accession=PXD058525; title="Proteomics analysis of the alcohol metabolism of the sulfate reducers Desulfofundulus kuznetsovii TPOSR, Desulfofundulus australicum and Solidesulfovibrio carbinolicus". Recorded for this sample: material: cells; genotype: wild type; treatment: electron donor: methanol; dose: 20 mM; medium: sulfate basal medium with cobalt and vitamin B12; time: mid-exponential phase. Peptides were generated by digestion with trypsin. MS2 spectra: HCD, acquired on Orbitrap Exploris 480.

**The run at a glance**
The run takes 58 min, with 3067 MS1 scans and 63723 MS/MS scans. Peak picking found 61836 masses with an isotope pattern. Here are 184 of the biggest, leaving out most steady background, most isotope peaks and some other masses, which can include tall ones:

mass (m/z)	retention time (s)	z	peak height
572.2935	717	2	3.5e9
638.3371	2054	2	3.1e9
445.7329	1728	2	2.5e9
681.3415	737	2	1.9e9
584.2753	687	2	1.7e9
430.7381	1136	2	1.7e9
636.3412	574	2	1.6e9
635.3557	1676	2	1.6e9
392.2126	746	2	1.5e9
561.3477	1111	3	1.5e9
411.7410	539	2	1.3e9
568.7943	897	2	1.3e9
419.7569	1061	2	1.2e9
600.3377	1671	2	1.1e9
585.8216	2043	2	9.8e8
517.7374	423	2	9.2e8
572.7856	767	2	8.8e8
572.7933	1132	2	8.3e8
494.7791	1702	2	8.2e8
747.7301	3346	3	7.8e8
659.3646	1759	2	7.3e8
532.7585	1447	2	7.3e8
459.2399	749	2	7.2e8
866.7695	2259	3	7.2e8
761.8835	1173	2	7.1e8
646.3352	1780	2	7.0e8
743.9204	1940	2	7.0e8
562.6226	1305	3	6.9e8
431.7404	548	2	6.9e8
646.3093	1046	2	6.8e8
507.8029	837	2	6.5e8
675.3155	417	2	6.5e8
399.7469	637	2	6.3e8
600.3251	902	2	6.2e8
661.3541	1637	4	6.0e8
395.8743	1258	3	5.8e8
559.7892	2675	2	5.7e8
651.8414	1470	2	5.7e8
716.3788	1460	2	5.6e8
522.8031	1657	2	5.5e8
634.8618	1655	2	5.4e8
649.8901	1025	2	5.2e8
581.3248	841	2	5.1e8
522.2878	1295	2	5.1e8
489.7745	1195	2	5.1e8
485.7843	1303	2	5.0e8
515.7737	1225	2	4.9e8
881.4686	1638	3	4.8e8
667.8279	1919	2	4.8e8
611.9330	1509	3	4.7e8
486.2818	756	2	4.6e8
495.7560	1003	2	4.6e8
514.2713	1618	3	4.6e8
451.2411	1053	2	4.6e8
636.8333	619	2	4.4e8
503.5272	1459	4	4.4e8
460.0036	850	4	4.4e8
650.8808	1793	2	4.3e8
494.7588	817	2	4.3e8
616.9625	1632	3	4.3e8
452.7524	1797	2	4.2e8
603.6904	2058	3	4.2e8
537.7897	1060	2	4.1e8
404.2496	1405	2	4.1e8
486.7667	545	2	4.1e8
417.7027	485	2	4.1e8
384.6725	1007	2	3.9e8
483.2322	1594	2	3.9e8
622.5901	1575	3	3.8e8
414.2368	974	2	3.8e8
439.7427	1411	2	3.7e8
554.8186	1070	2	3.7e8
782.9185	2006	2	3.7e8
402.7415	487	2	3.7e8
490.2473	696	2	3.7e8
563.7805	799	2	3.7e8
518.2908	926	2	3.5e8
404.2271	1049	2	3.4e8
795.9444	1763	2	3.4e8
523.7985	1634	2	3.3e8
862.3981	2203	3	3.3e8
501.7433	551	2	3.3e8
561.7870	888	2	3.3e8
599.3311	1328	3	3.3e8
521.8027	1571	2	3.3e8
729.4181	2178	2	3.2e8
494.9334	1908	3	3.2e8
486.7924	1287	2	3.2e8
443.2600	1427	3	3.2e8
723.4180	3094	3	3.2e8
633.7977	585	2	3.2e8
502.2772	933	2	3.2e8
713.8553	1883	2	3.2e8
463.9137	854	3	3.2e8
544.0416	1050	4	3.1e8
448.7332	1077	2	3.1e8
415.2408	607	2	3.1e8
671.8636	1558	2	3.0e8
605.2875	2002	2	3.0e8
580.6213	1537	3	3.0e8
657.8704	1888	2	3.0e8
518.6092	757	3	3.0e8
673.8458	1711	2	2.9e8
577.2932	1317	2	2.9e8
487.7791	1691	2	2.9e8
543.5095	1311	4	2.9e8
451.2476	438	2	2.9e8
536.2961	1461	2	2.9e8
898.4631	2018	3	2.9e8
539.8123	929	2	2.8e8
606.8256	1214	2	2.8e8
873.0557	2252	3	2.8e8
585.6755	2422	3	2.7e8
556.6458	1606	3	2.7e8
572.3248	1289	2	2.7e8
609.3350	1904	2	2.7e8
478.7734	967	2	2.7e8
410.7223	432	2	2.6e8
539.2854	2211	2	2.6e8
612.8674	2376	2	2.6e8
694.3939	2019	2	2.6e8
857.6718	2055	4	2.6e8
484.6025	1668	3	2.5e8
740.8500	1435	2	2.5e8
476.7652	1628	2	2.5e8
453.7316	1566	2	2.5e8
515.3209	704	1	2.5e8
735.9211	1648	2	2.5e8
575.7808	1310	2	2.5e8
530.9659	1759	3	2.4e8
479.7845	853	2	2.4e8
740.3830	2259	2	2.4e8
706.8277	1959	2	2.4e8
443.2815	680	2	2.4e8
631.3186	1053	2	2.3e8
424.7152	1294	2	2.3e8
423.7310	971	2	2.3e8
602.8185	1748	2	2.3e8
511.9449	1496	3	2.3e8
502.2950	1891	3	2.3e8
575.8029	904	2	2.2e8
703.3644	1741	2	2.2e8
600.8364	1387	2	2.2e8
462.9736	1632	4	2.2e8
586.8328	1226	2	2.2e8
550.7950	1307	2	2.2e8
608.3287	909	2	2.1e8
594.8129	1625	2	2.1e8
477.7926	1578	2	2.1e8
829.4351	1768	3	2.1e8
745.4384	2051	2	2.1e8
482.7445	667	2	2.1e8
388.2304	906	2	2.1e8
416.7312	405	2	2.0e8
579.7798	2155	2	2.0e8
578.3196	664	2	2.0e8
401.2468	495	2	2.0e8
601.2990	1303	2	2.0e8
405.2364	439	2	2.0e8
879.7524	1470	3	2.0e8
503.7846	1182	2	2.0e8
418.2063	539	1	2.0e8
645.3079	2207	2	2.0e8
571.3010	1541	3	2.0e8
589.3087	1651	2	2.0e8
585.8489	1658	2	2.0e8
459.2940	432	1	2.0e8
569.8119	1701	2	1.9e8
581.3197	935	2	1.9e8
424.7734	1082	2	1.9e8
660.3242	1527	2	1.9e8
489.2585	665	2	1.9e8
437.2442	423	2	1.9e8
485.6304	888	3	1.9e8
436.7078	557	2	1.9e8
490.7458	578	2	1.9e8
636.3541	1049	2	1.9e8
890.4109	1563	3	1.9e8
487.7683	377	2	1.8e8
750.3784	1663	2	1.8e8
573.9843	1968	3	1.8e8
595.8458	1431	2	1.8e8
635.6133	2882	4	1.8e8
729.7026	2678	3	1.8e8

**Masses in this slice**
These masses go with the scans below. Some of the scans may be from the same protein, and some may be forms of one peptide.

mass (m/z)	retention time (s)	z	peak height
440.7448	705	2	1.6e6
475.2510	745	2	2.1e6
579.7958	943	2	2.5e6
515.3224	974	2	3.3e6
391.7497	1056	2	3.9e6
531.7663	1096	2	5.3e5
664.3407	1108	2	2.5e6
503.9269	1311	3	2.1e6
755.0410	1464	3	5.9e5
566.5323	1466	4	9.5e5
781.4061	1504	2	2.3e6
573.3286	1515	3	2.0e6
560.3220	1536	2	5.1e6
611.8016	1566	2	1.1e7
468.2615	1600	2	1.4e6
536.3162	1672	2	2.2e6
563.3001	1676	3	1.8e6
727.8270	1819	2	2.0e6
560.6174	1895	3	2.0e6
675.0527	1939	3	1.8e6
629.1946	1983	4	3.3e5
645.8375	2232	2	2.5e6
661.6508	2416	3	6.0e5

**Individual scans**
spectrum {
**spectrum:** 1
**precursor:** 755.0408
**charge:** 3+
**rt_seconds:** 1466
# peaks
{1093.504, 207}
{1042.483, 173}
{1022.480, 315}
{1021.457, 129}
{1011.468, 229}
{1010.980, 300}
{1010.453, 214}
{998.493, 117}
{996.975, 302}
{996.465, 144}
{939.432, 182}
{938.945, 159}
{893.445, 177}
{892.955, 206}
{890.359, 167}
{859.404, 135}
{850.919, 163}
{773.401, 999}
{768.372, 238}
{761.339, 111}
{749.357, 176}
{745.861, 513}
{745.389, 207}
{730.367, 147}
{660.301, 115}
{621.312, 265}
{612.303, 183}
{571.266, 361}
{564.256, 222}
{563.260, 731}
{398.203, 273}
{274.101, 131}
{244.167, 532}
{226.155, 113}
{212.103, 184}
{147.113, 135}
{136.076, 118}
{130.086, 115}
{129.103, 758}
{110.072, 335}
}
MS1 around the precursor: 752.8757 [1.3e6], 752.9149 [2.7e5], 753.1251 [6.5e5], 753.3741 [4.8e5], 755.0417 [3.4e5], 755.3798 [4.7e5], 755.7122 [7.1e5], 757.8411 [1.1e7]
Labelled peaks: 110.072 (immonium H), 129.103 (y1-H2O), 130.086 (y1-NH3), 136.076 (immonium Y), 147.113 (y1), 226.155 (y2-H2O), 244.167 (y2), 398.203 (int. PGDK), 563.260 (b5), 612.303 (b12-H2O^2), 621.312 (b12^2), 660.301 (b6), 730.367 (y6), 745.389 (a7), 745.861 (y13^2), 749.357 (precursor-NH3^3), 773.401 (b7), 850.919 (y15^2), 859.404 (y7), 1010.453 (b18^2), 1022.480 (y8), 1042.483 (b10), 1093.504 (y9)
Best hit: AYRGDPLPGDKAYEFAMHPK (very high)
Source protein: Two-component system response regulator (C3Y92_18370, A0A4V0YRE8, Solidesulfovibrio carbinolicus)

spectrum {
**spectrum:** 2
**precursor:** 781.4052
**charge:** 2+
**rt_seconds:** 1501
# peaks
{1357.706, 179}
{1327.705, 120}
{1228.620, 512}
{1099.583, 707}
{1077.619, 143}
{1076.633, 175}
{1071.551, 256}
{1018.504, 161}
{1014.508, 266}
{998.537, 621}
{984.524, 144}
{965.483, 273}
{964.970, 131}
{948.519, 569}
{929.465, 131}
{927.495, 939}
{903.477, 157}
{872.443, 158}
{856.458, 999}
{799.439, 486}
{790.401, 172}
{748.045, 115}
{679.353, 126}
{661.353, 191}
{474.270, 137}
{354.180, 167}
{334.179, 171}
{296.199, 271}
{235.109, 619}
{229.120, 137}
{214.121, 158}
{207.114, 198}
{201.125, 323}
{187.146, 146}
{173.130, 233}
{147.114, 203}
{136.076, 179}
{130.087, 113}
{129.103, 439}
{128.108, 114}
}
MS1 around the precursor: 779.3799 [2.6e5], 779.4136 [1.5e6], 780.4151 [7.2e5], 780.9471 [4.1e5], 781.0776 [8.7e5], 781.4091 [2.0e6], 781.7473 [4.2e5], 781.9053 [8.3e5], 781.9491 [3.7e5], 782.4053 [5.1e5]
Labelled peaks: 136.076 (immonium Y), 201.125 (int. VE-CO), 207.114 (a2), 229.120 (int. VE), 235.109 (b2), 334.179 (b3), 474.270 (y4), 799.439 (y7), 856.458 (y8), 927.495 (y9), 998.537 (y10), 1099.583 (y11), 1228.620 (y12), 1327.705 (y13)
Best hit: YAVETAAGPEVGLER (very high)
Source protein: Two-component system response regulator (C3Y92_18370, A0A4V0YRE8, Solidesulfovibrio carbinolicus)

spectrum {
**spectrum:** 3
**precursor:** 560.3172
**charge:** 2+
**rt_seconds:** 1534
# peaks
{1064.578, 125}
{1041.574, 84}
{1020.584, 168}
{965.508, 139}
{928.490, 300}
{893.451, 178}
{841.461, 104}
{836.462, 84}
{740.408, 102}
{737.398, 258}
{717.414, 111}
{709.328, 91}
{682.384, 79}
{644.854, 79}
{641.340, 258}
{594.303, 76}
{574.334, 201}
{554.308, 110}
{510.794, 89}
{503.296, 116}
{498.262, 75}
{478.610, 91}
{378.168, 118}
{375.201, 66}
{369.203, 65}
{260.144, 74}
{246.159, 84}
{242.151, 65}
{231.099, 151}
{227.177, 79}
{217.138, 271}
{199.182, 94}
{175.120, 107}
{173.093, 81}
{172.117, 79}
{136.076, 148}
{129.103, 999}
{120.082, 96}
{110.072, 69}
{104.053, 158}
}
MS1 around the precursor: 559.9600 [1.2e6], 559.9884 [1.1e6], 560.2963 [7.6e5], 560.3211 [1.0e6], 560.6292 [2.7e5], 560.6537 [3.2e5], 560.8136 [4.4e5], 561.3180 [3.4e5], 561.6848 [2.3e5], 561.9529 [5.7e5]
Labelled peaks: 136.076 (immonium Y), 175.120 (y1), 199.182 (a2), 227.177 (b2), 246.159 (y2), 594.303 (y5), 709.328 (y6), 893.451 (y8), 928.490 (b9-NH3)
Best hit: ILAIDYGQAR (very high)
Source protein: Putative pre-16S rRNA nuclease (C3Y92_05365, A0A4P6HHT9, Solidesulfovibrio carbinolicus)
Probably co-isolated: MIKQIVEVYAKEAR (3+, m/z 559.99): 375.201 (y3), 503.296 (y4), 574.334 (y5), 737.398 (y6), 836.462 (y7), 965.508 (y8), 1064.578 (y9)

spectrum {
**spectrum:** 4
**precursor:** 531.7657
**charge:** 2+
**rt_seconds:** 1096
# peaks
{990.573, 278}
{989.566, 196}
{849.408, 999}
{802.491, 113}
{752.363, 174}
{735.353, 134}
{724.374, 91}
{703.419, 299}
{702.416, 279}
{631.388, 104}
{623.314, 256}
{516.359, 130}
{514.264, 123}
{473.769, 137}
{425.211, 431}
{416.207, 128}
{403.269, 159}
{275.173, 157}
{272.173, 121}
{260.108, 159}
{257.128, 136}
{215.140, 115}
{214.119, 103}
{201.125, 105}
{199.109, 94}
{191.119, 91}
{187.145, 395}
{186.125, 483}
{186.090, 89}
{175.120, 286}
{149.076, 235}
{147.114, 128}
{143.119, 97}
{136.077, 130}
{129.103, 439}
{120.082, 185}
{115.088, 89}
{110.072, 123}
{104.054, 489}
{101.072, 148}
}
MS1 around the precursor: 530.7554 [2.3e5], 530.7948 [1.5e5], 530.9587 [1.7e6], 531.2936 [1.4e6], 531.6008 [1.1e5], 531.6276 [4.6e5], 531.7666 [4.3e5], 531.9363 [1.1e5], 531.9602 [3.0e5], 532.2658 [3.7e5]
Labelled peaks: 120.082 (immonium F), 175.120 (y1), 186.125 (a2), 214.119 (b2), 416.207 (y7-H2O^2), 425.211 (y7^2), 623.314 (y5), 752.363 (y6), 849.408 (y7)
Best hit: NVPETEFAR (moderate)
Source protein: Radical SAM protein (C3Y92_20420, A0A4P6I683, Solidesulfovibrio carbinolicus), if the peptide is right

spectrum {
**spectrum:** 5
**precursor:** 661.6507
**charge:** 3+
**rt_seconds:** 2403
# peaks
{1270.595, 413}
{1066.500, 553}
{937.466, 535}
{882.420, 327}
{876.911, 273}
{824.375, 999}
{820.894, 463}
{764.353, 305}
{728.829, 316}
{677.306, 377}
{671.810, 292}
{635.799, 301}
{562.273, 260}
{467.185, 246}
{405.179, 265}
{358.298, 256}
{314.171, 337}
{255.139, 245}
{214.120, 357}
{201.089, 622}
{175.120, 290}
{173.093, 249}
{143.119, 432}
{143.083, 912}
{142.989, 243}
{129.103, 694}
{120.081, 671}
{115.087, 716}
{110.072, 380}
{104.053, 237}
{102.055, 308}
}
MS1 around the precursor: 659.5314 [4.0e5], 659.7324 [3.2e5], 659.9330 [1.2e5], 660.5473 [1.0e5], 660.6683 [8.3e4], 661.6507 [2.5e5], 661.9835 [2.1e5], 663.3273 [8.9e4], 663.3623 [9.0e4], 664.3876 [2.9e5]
Labelled peaks: 102.055 (immonium E), 110.072 (immonium H), 115.087 (a2), 120.081 (immonium F), 143.083 (b2), 173.093 (int. AE-CO), 175.120 (y1), 201.089 (int. AE), 214.120 (b3), 314.171 (int. AEL), 405.179 (int. AGFE), 562.273 (y4), 635.799 (y10^2), 677.306 (y5), 728.829 (y12^2), 764.353 (y13^2), 820.894 (y14^2), 824.375 (y6), 876.911 (y15-NH3^2), 937.466 (y7), 1066.500 (y8), 1270.595 (y10)
Best hit: AAAELADAGFEIFDSYHR (very high)
Source protein: Radical SAM protein (C3Y92_20420, A0A4P6I683, Solidesulfovibrio carbinolicus)

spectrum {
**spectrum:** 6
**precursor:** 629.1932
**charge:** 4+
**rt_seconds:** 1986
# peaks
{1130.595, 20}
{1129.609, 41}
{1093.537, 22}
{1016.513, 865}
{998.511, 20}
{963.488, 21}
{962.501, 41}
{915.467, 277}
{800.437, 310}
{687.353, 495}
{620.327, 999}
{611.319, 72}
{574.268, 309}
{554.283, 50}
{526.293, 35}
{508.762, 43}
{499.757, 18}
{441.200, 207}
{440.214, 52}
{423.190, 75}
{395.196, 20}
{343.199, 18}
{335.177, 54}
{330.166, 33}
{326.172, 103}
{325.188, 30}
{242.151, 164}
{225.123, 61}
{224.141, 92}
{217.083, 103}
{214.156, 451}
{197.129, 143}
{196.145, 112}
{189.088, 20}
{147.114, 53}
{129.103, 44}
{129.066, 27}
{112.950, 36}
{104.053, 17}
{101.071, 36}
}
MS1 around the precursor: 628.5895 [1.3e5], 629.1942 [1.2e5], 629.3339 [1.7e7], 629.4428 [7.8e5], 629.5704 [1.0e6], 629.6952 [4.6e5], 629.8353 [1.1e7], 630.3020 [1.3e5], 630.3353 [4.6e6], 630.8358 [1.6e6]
Labelled peaks: -
Best hit: no peptide assigned

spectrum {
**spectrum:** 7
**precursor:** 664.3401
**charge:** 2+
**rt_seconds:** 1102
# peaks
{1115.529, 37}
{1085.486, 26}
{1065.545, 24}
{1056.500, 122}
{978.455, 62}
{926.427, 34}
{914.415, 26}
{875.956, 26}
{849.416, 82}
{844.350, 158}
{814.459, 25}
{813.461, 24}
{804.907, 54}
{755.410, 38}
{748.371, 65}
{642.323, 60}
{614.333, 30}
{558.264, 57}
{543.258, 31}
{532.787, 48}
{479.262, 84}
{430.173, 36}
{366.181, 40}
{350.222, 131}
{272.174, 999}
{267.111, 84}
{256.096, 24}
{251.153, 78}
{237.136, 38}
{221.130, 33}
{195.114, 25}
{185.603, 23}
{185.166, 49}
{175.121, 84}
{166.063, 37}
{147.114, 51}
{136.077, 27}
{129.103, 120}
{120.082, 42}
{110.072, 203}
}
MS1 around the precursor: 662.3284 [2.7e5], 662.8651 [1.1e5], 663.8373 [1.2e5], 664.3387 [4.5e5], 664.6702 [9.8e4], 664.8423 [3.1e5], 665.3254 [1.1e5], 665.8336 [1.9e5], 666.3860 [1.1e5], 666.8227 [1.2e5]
Labelled peaks: 110.072 (immonium H), 136.077 (immonium Y), 175.121 (y1), 185.166 (a2), 237.136 (int. VH), 267.111 (int. HE), 272.174 (y2), 350.222 (b3), 366.181 (int. VHE), 430.173 (int. HEY), 479.262 (b4), 543.258 (int. HEYL), 558.264 (y9^2), 614.333 (a5), 642.323 (b5), 755.410 (b6), 849.416 (y7), 978.455 (y8), 1056.500 (b9), 1115.529 (y9)
Best hit: LVHEYLDADPR (very high)
Source protein: Radical SAM protein (C3Y92_20420, A0A4P6I683, Solidesulfovibrio carbinolicus)

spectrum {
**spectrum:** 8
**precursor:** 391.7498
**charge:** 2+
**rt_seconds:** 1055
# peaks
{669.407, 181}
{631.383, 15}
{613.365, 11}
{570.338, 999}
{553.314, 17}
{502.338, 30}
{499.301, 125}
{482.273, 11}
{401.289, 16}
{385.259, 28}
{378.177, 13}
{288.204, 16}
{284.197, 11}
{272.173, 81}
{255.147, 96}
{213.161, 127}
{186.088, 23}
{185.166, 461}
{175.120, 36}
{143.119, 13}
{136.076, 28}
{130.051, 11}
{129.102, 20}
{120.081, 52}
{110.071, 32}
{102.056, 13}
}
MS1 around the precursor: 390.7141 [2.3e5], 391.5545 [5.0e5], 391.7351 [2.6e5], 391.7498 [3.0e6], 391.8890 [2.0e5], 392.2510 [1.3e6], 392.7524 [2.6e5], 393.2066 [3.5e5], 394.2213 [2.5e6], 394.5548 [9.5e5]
Labelled peaks: 175.120 (y1), 185.166 (a2), 186.088 (int. AN), 213.161 (b2), 255.147 (y2-NH3), 272.173 (y2), 284.197 (b3), 385.259 (y3), 482.273 (y4-NH3), 499.301 (y4), 553.314 (y5-NH3), 570.338 (y5), 669.407 (y6)
Best hit: LVANIPR (very high)
Source protein: Two-component system response regulator (C3Y92_18370, A0A4V0YRE8, Solidesulfovibrio carbinolicus)

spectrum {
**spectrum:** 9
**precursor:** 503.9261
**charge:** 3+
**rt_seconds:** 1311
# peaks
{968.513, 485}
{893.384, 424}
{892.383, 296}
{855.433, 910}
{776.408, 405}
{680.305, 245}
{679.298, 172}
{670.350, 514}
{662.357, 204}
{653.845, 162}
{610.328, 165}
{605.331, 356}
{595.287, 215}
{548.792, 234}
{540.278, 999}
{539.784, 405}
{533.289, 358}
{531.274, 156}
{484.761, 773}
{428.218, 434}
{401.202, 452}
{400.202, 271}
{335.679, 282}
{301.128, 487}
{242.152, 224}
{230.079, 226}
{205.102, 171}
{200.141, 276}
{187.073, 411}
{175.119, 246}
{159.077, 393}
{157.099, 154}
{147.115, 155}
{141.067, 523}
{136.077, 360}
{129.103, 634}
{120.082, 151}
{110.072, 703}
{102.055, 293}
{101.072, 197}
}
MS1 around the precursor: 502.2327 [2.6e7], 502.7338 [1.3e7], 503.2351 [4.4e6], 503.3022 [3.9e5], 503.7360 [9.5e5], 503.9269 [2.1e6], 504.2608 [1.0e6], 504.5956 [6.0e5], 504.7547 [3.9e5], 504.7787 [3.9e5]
Labelled peaks: 101.072 (immonium Q), 110.072 (immonium H), 159.077 (a2), 175.119 (y1), 187.073 (b2), 230.079 (int. DN), 242.152 (int. LQ), 335.679 (y5^2), 428.218 (y7^2), 484.761 (y8^2), 533.289 (y4), 540.278 (y9-NH3^2), 548.792 (y9^2), 605.331 (y10^2), 653.845 (y11-NH3^2), 662.357 (y11^2), 670.350 (y5), 855.433 (y7), 968.513 (y8)
Best hit: ADNLQLGQHMNIR (very high)
Source protein: Radical SAM protein (C3Y92_20420, A0A4P6I683, Solidesulfovibrio carbinolicus)

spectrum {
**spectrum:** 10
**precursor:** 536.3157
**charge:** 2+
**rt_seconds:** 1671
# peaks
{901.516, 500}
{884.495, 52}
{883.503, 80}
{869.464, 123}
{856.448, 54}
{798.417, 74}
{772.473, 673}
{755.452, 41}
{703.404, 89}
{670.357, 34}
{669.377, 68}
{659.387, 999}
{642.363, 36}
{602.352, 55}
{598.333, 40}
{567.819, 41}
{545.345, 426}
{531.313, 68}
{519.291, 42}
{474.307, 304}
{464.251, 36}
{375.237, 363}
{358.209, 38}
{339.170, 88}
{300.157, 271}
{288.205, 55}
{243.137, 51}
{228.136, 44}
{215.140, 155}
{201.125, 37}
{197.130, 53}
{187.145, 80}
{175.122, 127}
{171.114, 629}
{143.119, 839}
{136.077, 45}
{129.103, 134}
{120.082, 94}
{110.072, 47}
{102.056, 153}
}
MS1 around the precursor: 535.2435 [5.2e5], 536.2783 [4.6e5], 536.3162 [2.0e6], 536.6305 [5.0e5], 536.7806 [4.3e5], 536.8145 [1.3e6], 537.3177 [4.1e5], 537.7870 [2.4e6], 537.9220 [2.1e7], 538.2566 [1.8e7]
Labelled peaks: 102.056 (immonium E), 143.119 (a2), 171.114 (b2), 175.122 (y1), 201.125 (int. SI), 215.140 (int. LE-CO), 228.136 (int. LN), 243.137 (int. LE), 288.205 (y2), 300.157 (b3), 358.209 (y3-NH3), 375.237 (y3), 474.307 (y4), 545.345 (y5), 642.363 (y6-NH3), 659.387 (y6), 755.452 (y7-NH3), 772.473 (y7), 883.503 (y8-H2O), 884.495 (y8-NH3), 901.516 (y8)
Best hit: GLELNAVSIR (very high)
Source protein: Two-component system response regulator (C3Y92_18370, A0A4V0YRE8, Solidesulfovibrio carbinolicus)

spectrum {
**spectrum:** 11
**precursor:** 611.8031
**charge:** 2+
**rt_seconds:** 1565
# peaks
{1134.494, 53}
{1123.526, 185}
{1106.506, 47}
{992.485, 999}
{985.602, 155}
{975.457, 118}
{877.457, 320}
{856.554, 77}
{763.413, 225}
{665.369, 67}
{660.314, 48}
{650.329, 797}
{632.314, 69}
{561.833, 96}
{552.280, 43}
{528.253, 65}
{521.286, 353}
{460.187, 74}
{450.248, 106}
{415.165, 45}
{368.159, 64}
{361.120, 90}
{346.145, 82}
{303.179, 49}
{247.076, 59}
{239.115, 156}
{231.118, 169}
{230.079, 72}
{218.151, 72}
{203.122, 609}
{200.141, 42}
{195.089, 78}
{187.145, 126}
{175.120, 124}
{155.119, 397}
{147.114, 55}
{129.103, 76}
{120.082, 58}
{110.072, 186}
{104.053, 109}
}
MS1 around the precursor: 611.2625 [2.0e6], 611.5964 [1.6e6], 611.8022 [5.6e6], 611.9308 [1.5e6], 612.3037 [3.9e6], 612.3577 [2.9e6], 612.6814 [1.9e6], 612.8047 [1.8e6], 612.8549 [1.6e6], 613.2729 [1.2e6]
Labelled peaks: 104.053 (immonium M), 120.082 (immonium F), 175.120 (y1), 203.122 (a2), 230.079 (int. DN), 231.118 (b2), 247.076 (int. MD), 303.179 (y2), 346.145 (b3), 361.120 (int. MDN), 450.248 (y3), 460.187 (b4), 521.286 (y4), 632.314 (y5-H2O), 650.329 (y5), 763.413 (y6), 877.457 (y7), 975.457 (y8-NH3), 992.485 (y8), 1106.506 (y9-NH3), 1123.526 (y9)
Best hit: VMDNIEAFQR (very high)
Source protein: Radical SAM protein (C3Y92_20420, A0A4P6I683, Solidesulfovibrio carbinolicus)
Probably co-isolated: THEALILLDAK (2+, m/z 612.36): 147.114 (y1), 218.151 (y2), 239.115 (b2), 368.159 (b3), 552.280 (b5), 665.369 (b6), 856.554 (y8), 985.602 (y9)

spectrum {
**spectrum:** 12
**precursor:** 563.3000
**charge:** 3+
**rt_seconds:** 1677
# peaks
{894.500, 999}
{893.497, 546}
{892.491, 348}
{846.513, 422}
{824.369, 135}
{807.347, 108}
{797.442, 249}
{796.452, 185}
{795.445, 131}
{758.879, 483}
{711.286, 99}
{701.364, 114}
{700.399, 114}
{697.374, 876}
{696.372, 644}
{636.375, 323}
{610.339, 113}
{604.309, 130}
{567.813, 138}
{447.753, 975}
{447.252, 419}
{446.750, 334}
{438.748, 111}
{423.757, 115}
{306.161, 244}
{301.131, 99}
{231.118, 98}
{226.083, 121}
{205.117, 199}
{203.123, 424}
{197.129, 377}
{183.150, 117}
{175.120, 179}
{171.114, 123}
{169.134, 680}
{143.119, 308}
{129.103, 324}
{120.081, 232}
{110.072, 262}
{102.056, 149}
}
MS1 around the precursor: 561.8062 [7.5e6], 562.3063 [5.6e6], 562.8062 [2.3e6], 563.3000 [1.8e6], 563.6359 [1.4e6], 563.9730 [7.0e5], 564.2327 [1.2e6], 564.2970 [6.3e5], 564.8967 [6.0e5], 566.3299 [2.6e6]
Labelled peaks: 102.056 (a1), 110.072 (immonium H), 120.081 (immonium F), 129.103 (y1-H2O), 226.083 (b2-H2O), 423.757 (y7^2), 636.375 (y5), 711.286 (b6-H2O), 824.369 (b7-H2O), 846.513 (y7)
Best hit: ENNAYHLPIFDKVK (low)
Source protein: Radical SAM protein (C3Y92_20420, A0A4P6I683, Solidesulfovibrio carbinolicus), if the peptide is right

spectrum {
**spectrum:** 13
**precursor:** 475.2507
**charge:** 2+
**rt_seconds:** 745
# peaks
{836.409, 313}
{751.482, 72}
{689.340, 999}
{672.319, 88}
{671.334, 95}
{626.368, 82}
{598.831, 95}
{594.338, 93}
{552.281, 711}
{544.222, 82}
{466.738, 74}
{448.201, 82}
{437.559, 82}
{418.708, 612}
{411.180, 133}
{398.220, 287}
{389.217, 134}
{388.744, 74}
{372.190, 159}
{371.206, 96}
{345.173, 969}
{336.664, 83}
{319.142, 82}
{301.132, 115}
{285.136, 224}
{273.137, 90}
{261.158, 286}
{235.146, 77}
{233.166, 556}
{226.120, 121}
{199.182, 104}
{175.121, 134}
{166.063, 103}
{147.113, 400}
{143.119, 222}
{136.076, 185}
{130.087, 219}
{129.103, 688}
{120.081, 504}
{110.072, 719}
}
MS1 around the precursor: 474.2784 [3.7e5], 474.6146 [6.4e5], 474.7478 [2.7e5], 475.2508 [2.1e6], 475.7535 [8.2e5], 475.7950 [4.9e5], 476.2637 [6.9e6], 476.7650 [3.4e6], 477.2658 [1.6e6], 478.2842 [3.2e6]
Labelled peaks: 110.072 (immonium H), 120.081 (immonium F), 129.103 (y1-H2O), 130.087 (y1-NH3), 136.076 (immonium Y), 147.113 (y1), 233.166 (a2), 261.158 (b2), 273.137 (int. HY-CO), 285.136 (int. FH), 301.132 (int. HY), 336.664 (b5-NH3^2), 345.173 (b5^2), 371.206 (y3-H2O), 372.190 (y3-NH3), 389.217 (y3), 398.220 (b3), 418.708 (y6^2), 448.201 (int. FHY), 466.738 (precursor-NH3^2), 552.281 (y4), 671.334 (b5-H2O), 672.319 (b5-NH3), 689.340 (b5), 836.409 (y6)
Best hit: IFHYQNK (very high)
Source protein: Radical SAM protein (C3Y92_20420, A0A4P6I683, Solidesulfovibrio carbinolicus)

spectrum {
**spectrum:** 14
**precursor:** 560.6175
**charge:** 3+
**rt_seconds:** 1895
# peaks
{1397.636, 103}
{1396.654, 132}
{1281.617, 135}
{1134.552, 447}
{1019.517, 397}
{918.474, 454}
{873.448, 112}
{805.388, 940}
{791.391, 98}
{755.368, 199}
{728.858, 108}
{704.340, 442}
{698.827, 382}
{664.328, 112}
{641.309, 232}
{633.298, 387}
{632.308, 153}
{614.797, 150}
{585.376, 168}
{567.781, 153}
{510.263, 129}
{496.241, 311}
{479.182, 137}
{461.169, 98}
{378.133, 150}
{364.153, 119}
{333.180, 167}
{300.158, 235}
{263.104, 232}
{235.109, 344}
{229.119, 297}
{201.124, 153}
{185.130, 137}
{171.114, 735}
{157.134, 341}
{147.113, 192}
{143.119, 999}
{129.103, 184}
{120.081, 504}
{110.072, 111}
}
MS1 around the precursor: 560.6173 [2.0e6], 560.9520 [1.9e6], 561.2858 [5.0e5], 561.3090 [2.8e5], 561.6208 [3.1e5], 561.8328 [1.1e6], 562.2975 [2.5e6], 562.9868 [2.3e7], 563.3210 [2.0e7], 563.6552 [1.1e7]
Labelled peaks: 110.072 (immonium H), 120.081 (immonium F), 129.103 (y1-H2O), 143.119 (a2), 147.113 (y1), 157.134 (int. AL-CO), 171.114 (b2), 185.130 (int. AL), 201.124 (int. LD-CO), 229.119 (int. LD), 235.109 (int. DF-CO), 263.104 (int. DF), 300.158 (int. ALD), 333.180 (y3), 364.153 (int. FDT), 378.133 (int. DFD), 479.182 (int. DFDT), 496.241 (y4), 510.263 (y9^2), 567.781 (y10^2), 632.308 (y11-H2O^2), 633.298 (y5), 641.309 (y11^2), 698.827 (y12^2), 704.340 (y6), 755.368 (y13^2), 805.388 (y7), 918.474 (y8), 1019.517 (y9), 1134.552 (y10), 1281.617 (y11), 1396.654 (y12)
Best hit: VALDFDTLTAHYGEK (very high)
Source protein: Two-component system response regulator (C3Y92_18370, A0A4V0YRE8, Solidesulfovibrio carbinolicus)

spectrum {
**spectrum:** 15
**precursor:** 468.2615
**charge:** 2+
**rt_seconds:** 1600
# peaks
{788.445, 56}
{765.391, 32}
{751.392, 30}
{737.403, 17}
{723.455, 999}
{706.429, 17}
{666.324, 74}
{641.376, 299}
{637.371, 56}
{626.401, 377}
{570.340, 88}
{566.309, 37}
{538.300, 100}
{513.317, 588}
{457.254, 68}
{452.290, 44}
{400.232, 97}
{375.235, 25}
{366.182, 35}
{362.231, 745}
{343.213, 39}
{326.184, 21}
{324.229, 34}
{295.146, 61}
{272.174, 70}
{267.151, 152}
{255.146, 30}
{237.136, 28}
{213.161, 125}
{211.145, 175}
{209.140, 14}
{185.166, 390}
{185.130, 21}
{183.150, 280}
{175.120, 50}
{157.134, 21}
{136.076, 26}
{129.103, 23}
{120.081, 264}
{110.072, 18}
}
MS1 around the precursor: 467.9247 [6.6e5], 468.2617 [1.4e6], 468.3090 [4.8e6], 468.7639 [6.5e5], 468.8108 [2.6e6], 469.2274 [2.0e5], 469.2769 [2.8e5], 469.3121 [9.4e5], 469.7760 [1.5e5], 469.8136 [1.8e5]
Labelled peaks: 120.081 (immonium F), 175.120 (y1), 267.151 (a2), 295.146 (b2), 326.184 (y3-NH3), 343.213 (y3), 366.182 (b3), 457.254 (y4), 570.340 (y5), 641.376 (y6), 788.445 (y7)
Best hit: FFAINPAR (high) or FFAINAPR (very low)
The order of two neighbouring residues is in doubt.
Source protein: Radical SAM protein (C3Y92_20420, A0A4P6I683, Solidesulfovibrio carbinolicus)
Probably co-isolated: HVGLSGDVVYTVR (3+, m/z 467.92): 237.136 (b2), 375.235 (y3), 538.300 (y4), 637.371 (y5), 666.324 (b7), 765.391 (b8)

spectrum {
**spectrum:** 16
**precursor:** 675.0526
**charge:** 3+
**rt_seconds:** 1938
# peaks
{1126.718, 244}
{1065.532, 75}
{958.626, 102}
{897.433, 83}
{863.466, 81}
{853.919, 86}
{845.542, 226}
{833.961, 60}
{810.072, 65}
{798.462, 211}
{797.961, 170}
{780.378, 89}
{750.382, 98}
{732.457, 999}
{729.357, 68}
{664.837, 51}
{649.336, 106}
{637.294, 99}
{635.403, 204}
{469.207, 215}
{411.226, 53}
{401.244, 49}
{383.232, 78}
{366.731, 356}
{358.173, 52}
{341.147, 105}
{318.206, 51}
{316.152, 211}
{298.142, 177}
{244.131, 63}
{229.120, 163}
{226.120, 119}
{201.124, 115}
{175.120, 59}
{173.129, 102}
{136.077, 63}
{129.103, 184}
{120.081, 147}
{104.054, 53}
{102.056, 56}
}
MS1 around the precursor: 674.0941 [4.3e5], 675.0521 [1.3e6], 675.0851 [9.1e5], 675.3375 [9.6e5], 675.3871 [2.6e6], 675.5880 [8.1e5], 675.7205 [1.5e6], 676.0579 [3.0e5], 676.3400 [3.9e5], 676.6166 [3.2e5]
Labelled peaks: 175.120 (y1), 201.124 (a2), 226.120 (int. PQ), 229.120 (b2), 298.142 (b3-H2O), 316.152 (b3), 318.206 (y5^2), 341.147 (int. PQD), 366.731 (y6^2), 411.226 (b4-H2O), 469.207 (int. PQDQ), 635.403 (y5), 637.294 (int. PQDQPA), 732.457 (y6), 797.961 (y14^2), 798.462 (y14^2 iso1), 845.542 (y7), 897.433 (b8), 958.626 (y8), 1065.532 (b10), 1126.718 (y10)
Best hit: LDSLPQDQPAILPPIHIR (very high)
Source protein: Radical SAM protein (C3Y92_20420, A0A4P6I683, Solidesulfovibrio carbinolicus)

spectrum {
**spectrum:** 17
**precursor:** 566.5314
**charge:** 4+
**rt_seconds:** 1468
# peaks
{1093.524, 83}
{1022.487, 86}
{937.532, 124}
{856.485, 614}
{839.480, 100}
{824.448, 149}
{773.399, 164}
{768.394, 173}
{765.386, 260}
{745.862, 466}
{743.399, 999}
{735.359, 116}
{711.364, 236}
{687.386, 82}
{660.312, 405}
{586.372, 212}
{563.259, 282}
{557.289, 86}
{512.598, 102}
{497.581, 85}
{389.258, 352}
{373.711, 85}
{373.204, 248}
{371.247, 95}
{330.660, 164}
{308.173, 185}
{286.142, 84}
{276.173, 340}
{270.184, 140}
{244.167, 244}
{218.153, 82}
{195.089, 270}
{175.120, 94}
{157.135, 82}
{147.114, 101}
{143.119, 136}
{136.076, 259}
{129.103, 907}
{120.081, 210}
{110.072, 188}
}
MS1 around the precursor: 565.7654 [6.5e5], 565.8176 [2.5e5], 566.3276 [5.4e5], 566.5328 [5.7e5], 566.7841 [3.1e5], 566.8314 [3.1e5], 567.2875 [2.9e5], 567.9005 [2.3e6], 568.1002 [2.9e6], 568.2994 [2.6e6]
Same neutral mass as scan 1, in a different charge state and at about the same time. The peaks in common include scan 1's b5, b6, b7, y1, y2, y8, y9 and y13^2.
Labelled peaks: 110.072 (immonium H), 120.081 (immonium F), 129.103 (y1-H2O), 136.076 (immonium Y), 147.114 (y1), 244.167 (y2), 330.660 (b6^2), 373.204 (b3-H2O), 497.581 (y13^3), 563.259 (b5), 660.312 (b6), 745.862 (y13^2), 773.399 (b7), 1022.487 (y8), 1093.524 (y9)
Best hit: AYRGDPLPGDKAYEFAMHPK (high)
Source protein: Two-component system response regulator (C3Y92_18370, A0A4V0YRE8, Solidesulfovibrio carbinolicus)

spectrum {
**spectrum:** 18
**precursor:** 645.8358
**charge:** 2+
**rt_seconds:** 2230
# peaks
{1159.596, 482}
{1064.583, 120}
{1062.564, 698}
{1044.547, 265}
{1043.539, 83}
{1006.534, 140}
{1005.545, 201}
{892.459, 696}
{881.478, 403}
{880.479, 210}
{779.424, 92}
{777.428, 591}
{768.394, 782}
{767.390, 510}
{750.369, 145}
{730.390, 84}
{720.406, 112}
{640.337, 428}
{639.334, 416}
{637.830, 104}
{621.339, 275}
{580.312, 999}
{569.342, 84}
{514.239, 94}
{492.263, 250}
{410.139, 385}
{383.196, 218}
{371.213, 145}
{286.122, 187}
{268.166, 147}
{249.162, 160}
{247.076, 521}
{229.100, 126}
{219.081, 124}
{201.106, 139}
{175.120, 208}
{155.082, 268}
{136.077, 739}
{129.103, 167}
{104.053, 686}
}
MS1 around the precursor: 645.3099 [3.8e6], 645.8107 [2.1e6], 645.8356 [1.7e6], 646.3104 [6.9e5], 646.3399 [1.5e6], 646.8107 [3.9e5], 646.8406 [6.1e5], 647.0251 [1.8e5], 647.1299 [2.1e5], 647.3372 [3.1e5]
Labelled peaks: 104.053 (immonium M), 155.082 (int. PG), 175.120 (y1), 201.106 (a2), 229.100 (b2), 268.166 (int. PGL), 286.122 (b3), 383.196 (int. PGLD), 514.239 (b5), 580.312 (y11^2), 621.339 (y5), 720.406 (y6), 777.428 (y7), 892.459 (y8), 1005.545 (y9), 1044.547 (y10-H2O), 1062.564 (y10)
Best hit: MPGLDGVEFLGR (very high)
Source protein: Two-component system response regulator (C3Y92_18370, A0A4V0YRE8, Solidesulfovibrio carbinolicus)
Probably co-isolated: MDYLQFSVMR (2+, m/z 645.31): 247.076 (b2), 410.139 (b3), 492.263 (y4), 639.334 (y5), 767.390 (y6), 880.479 (y7), 1043.539 (y8)

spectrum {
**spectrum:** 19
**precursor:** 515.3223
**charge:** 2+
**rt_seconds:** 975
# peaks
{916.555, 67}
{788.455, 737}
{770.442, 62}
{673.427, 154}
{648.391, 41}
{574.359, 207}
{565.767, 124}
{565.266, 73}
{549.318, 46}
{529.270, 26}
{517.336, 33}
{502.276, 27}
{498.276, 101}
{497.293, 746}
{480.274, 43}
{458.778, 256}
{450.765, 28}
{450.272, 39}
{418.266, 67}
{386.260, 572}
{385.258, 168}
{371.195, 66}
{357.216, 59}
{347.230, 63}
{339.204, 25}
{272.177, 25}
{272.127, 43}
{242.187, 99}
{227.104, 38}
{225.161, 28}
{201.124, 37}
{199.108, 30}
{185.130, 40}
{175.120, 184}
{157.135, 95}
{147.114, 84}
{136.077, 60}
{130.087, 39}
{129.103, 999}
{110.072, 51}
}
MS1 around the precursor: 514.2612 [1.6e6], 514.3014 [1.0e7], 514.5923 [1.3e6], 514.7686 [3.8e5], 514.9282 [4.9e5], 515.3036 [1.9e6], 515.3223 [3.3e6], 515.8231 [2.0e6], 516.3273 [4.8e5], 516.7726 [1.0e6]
Labelled peaks: 129.103 (y1-H2O), 130.087 (y1-NH3), 147.114 (y1), 225.161 (b2-NH3), 242.187 (b2), 272.127 (int. DVG), 339.204 (b3-H2O), 347.230 (y3), 357.216 (b3), 371.195 (int. DVGV), 418.266 (y4), 458.778 (y9^2), 517.336 (y5), 574.359 (y6), 673.427 (y7), 770.442 (b8), 788.455 (y8), 916.555 (y9)
Best hit: LKDVGVASLK (very high)
Source protein: Radical SAM protein (C3Y92_20420, A0A4P6I683, Solidesulfovibrio carbinolicus)

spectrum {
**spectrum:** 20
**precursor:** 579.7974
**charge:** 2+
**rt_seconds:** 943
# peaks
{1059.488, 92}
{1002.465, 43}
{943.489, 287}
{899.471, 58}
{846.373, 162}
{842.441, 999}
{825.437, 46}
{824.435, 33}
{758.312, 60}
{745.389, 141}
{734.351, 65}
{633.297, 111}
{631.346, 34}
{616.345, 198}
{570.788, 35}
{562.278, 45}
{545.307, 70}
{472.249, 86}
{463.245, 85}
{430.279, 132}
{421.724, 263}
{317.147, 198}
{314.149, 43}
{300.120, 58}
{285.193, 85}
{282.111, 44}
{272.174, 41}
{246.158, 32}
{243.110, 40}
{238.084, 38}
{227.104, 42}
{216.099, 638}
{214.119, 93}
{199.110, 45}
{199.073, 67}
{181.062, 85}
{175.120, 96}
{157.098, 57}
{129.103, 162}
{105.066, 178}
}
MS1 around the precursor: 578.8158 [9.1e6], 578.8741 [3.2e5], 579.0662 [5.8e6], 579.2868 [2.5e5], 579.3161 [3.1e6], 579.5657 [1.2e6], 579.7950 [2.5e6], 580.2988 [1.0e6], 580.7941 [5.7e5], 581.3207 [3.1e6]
Labelled peaks: 175.120 (y1), 199.073 (b2-NH3), 199.110 (int. TP), 216.099 (b2), 227.104 (int. PE), 246.158 (y2), 300.120 (b3-NH3), 317.147 (b3), 421.724 (y8^2), 430.279 (y4), 463.245 (y9-H2O^2), 472.249 (y9^2), 545.307 (y5), 570.788 (precursor-H2O^2), 616.345 (y6), 745.389 (y7), 824.435 (y8-H2O), 842.441 (y8), 943.489 (y9)
Best hit: SQTPEADALAR (very high)
Source protein: Two-component system response regulator (C3Y92_18370, A0A4V0YRE8, Solidesulfovibrio carbinolicus)

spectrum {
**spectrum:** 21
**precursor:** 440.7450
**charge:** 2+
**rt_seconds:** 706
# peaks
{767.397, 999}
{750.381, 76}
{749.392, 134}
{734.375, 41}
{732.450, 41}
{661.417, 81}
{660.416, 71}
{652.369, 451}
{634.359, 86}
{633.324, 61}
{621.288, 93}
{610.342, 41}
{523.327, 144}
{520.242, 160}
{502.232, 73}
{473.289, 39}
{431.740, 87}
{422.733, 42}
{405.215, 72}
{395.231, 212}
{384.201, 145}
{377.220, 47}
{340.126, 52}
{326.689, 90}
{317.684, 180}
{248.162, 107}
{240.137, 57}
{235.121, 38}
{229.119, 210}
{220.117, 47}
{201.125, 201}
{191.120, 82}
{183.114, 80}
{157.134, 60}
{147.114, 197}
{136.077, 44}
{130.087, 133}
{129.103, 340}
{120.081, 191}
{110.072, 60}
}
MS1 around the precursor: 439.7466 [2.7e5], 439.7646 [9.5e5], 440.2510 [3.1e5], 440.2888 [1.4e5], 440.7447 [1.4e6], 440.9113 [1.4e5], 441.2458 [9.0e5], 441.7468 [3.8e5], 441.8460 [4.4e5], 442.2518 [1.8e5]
Labelled peaks: 120.081 (immonium F), 129.103 (y1-H2O), 130.087 (y1-NH3), 147.114 (y1), 201.125 (a2), 229.119 (b2), 235.121 (b4-NH3^2), 248.162 (y2), 317.684 (y5-H2O^2), 326.689 (y5^2), 377.220 (y3-H2O), 384.201 (y6^2), 395.231 (y3), 405.215 (int. EKF), 431.740 (precursor-H2O^2), 520.242 (int. DEKF), 523.327 (y4), 633.324 (b5), 634.359 (y5-H2O), 652.369 (y5), 734.375 (b6), 749.392 (y6-H2O), 767.397 (y6)
Best hit: LDEKFTK (very high)
Source protein: Radical SAM protein (C3Y92_20420, A0A4P6I683, Solidesulfovibrio carbinolicus)

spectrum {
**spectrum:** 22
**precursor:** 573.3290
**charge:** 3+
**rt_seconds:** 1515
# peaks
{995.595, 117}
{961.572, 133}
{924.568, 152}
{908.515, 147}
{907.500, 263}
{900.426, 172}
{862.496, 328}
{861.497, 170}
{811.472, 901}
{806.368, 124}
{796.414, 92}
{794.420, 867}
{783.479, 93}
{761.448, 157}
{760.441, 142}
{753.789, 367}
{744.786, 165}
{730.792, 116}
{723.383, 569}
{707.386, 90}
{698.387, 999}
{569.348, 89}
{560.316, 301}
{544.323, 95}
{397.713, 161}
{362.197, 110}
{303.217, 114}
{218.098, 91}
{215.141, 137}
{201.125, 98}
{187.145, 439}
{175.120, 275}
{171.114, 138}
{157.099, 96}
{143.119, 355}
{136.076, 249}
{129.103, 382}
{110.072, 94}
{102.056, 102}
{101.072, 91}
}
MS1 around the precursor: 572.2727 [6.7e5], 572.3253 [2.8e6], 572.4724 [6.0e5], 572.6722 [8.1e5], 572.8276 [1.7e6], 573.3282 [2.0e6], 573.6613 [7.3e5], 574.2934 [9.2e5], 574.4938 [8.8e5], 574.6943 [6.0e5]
Labelled peaks: 101.072 (immonium Q), 102.056 (immonium E), 136.076 (immonium Y), 143.119 (int. VA-CO), 171.114 (int. VA), 175.120 (y1), 303.217 (y2), 362.197 (y5^2), 397.713 (y6^2), 560.316 (y4), 569.348 (b5), 698.387 (b6), 723.383 (y5), 783.479 (a7), 794.420 (y6), 811.472 (b7), 907.500 (y7), 924.568 (b8), 995.595 (b9)
Best hit: LREVAEIIAYQEKR (very high)
Source protein: Two-component system response regulator (C3Y92_18370, A0A4V0YRE8, Solidesulfovibrio carbinolicus)

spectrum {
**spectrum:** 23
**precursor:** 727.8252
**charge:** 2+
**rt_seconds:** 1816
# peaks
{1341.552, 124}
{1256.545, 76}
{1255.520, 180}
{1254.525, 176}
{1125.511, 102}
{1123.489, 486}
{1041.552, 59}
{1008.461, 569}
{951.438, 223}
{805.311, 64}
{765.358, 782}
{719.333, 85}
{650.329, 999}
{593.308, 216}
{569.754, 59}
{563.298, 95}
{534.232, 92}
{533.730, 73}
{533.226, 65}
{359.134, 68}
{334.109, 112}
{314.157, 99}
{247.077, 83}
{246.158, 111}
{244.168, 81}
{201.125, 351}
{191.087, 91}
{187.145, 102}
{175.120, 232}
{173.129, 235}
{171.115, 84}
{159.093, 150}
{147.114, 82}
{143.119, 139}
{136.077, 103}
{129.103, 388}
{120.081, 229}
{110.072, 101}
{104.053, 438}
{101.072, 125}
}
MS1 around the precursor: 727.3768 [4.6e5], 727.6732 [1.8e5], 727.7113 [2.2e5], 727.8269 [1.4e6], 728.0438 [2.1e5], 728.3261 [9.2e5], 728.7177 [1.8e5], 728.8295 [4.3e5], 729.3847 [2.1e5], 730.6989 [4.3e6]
Labelled peaks: 104.053 (immonium M), 136.077 (immonium Y), 159.093 (immonium W), 173.129 (a2), 175.120 (y1), 201.125 (b2), 246.158 (y2), 247.077 (int. MD), 314.157 (b3-H2O), 334.109 (int. SMD), 359.134 (int. DGW), 593.308 (y5), 650.329 (y6), 765.358 (y7), 951.438 (y8), 1008.461 (y9), 1123.489 (y10), 1254.525 (y11), 1255.520 (y11 iso1), 1341.552 (y12)
Best hit: LSMDGWDGPSYAR (very high)
Source protein: Radical SAM protein (C3Y92_20420, A0A4P6I683, Solidesulfovibrio carbinolicus)

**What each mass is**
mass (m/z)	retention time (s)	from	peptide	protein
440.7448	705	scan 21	LDEKFTK	Radical SAM protein (A0A4P6I683)
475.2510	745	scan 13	IFHYQNK	Radical SAM protein (A0A4P6I683)
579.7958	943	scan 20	SQTPEADALAR	Two-component system response regulator (A0A4V0YRE8)
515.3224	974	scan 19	LKDVGVASLK	Radical SAM protein (A0A4P6I683)
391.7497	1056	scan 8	LVANIPR	Two-component system response regulator (A0A4V0YRE8)
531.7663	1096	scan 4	NVPETEFAR (uncertain)	Radical SAM protein (A0A4P6I683), if the peptide is right
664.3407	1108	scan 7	LVHEYLDADPR	Radical SAM protein (A0A4P6I683)
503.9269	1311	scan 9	ADNLQLGQHMNIR	Radical SAM protein (A0A4P6I683)
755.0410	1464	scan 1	AYRGDPLPGDKAYEFAMHPK	Two-component system response regulator (A0A4V0YRE8)
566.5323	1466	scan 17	AYRGDPLPGDKAYEFAMHPK	Two-component system response regulator (A0A4V0YRE8)
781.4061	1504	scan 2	YAVETAAGPEVGLER	Two-component system response regulator (A0A4V0YRE8)
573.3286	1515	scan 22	LREVAEIIAYQEKR	Two-component system response regulator (A0A4V0YRE8)
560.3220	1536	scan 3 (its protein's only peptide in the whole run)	ILAIDYGQAR	Putative pre-16S rRNA nuclease (A0A4P6HHT9) (rests on one peptide)
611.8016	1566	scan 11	VMDNIEAFQR	Radical SAM protein (A0A4P6I683)
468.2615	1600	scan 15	FFAINPAR	Radical SAM protein (A0A4P6I683)
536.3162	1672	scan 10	GLELNAVSIR	Two-component system response regulator (A0A4V0YRE8)
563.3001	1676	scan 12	ENNAYHLPIFDKVK (uncertain)	Radical SAM protein (A0A4P6I683), if the peptide is right
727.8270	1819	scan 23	LSMDGWDGPSYAR	Radical SAM protein (A0A4P6I683)
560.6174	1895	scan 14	VALDFDTLTAHYGEK	Two-component system response regulator (A0A4V0YRE8)
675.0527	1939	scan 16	LDSLPQDQPAILPPIHIR	Radical SAM protein (A0A4P6I683)
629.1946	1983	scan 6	no label	-
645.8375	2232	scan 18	MPGLDGVEFLGR	Two-component system response regulator (A0A4V0YRE8)
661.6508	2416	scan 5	AAAELADAGFEIFDSYHR	Radical SAM protein (A0A4P6I683)

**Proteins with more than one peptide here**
- Scans 1, 2, 8, 10, 14, 17, 18, 20 and 22: 8 peptides of Two-component system response regulator (C3Y92_18370, A0A4V0YRE8, Solidesulfovibrio carbinolicus). These scans cover residues 27-41, 57-68, 203-222, 227-247, 272-286, 289-299 and 357-366 of its 399 residues.
- Scans 5, 7, 9, 11, 13, 15, 16, 19, 21 and 23: 10 peptides of Radical SAM protein (C3Y92_20420, A0A4P6I683, Solidesulfovibrio carbinolicus). These scans cover residues 9-33, 51-63, 140-152, 164-173, 201-210, 241-265, 319-326 and 340-350 of its 355 residues. Scans 4 and 12 may belong here too.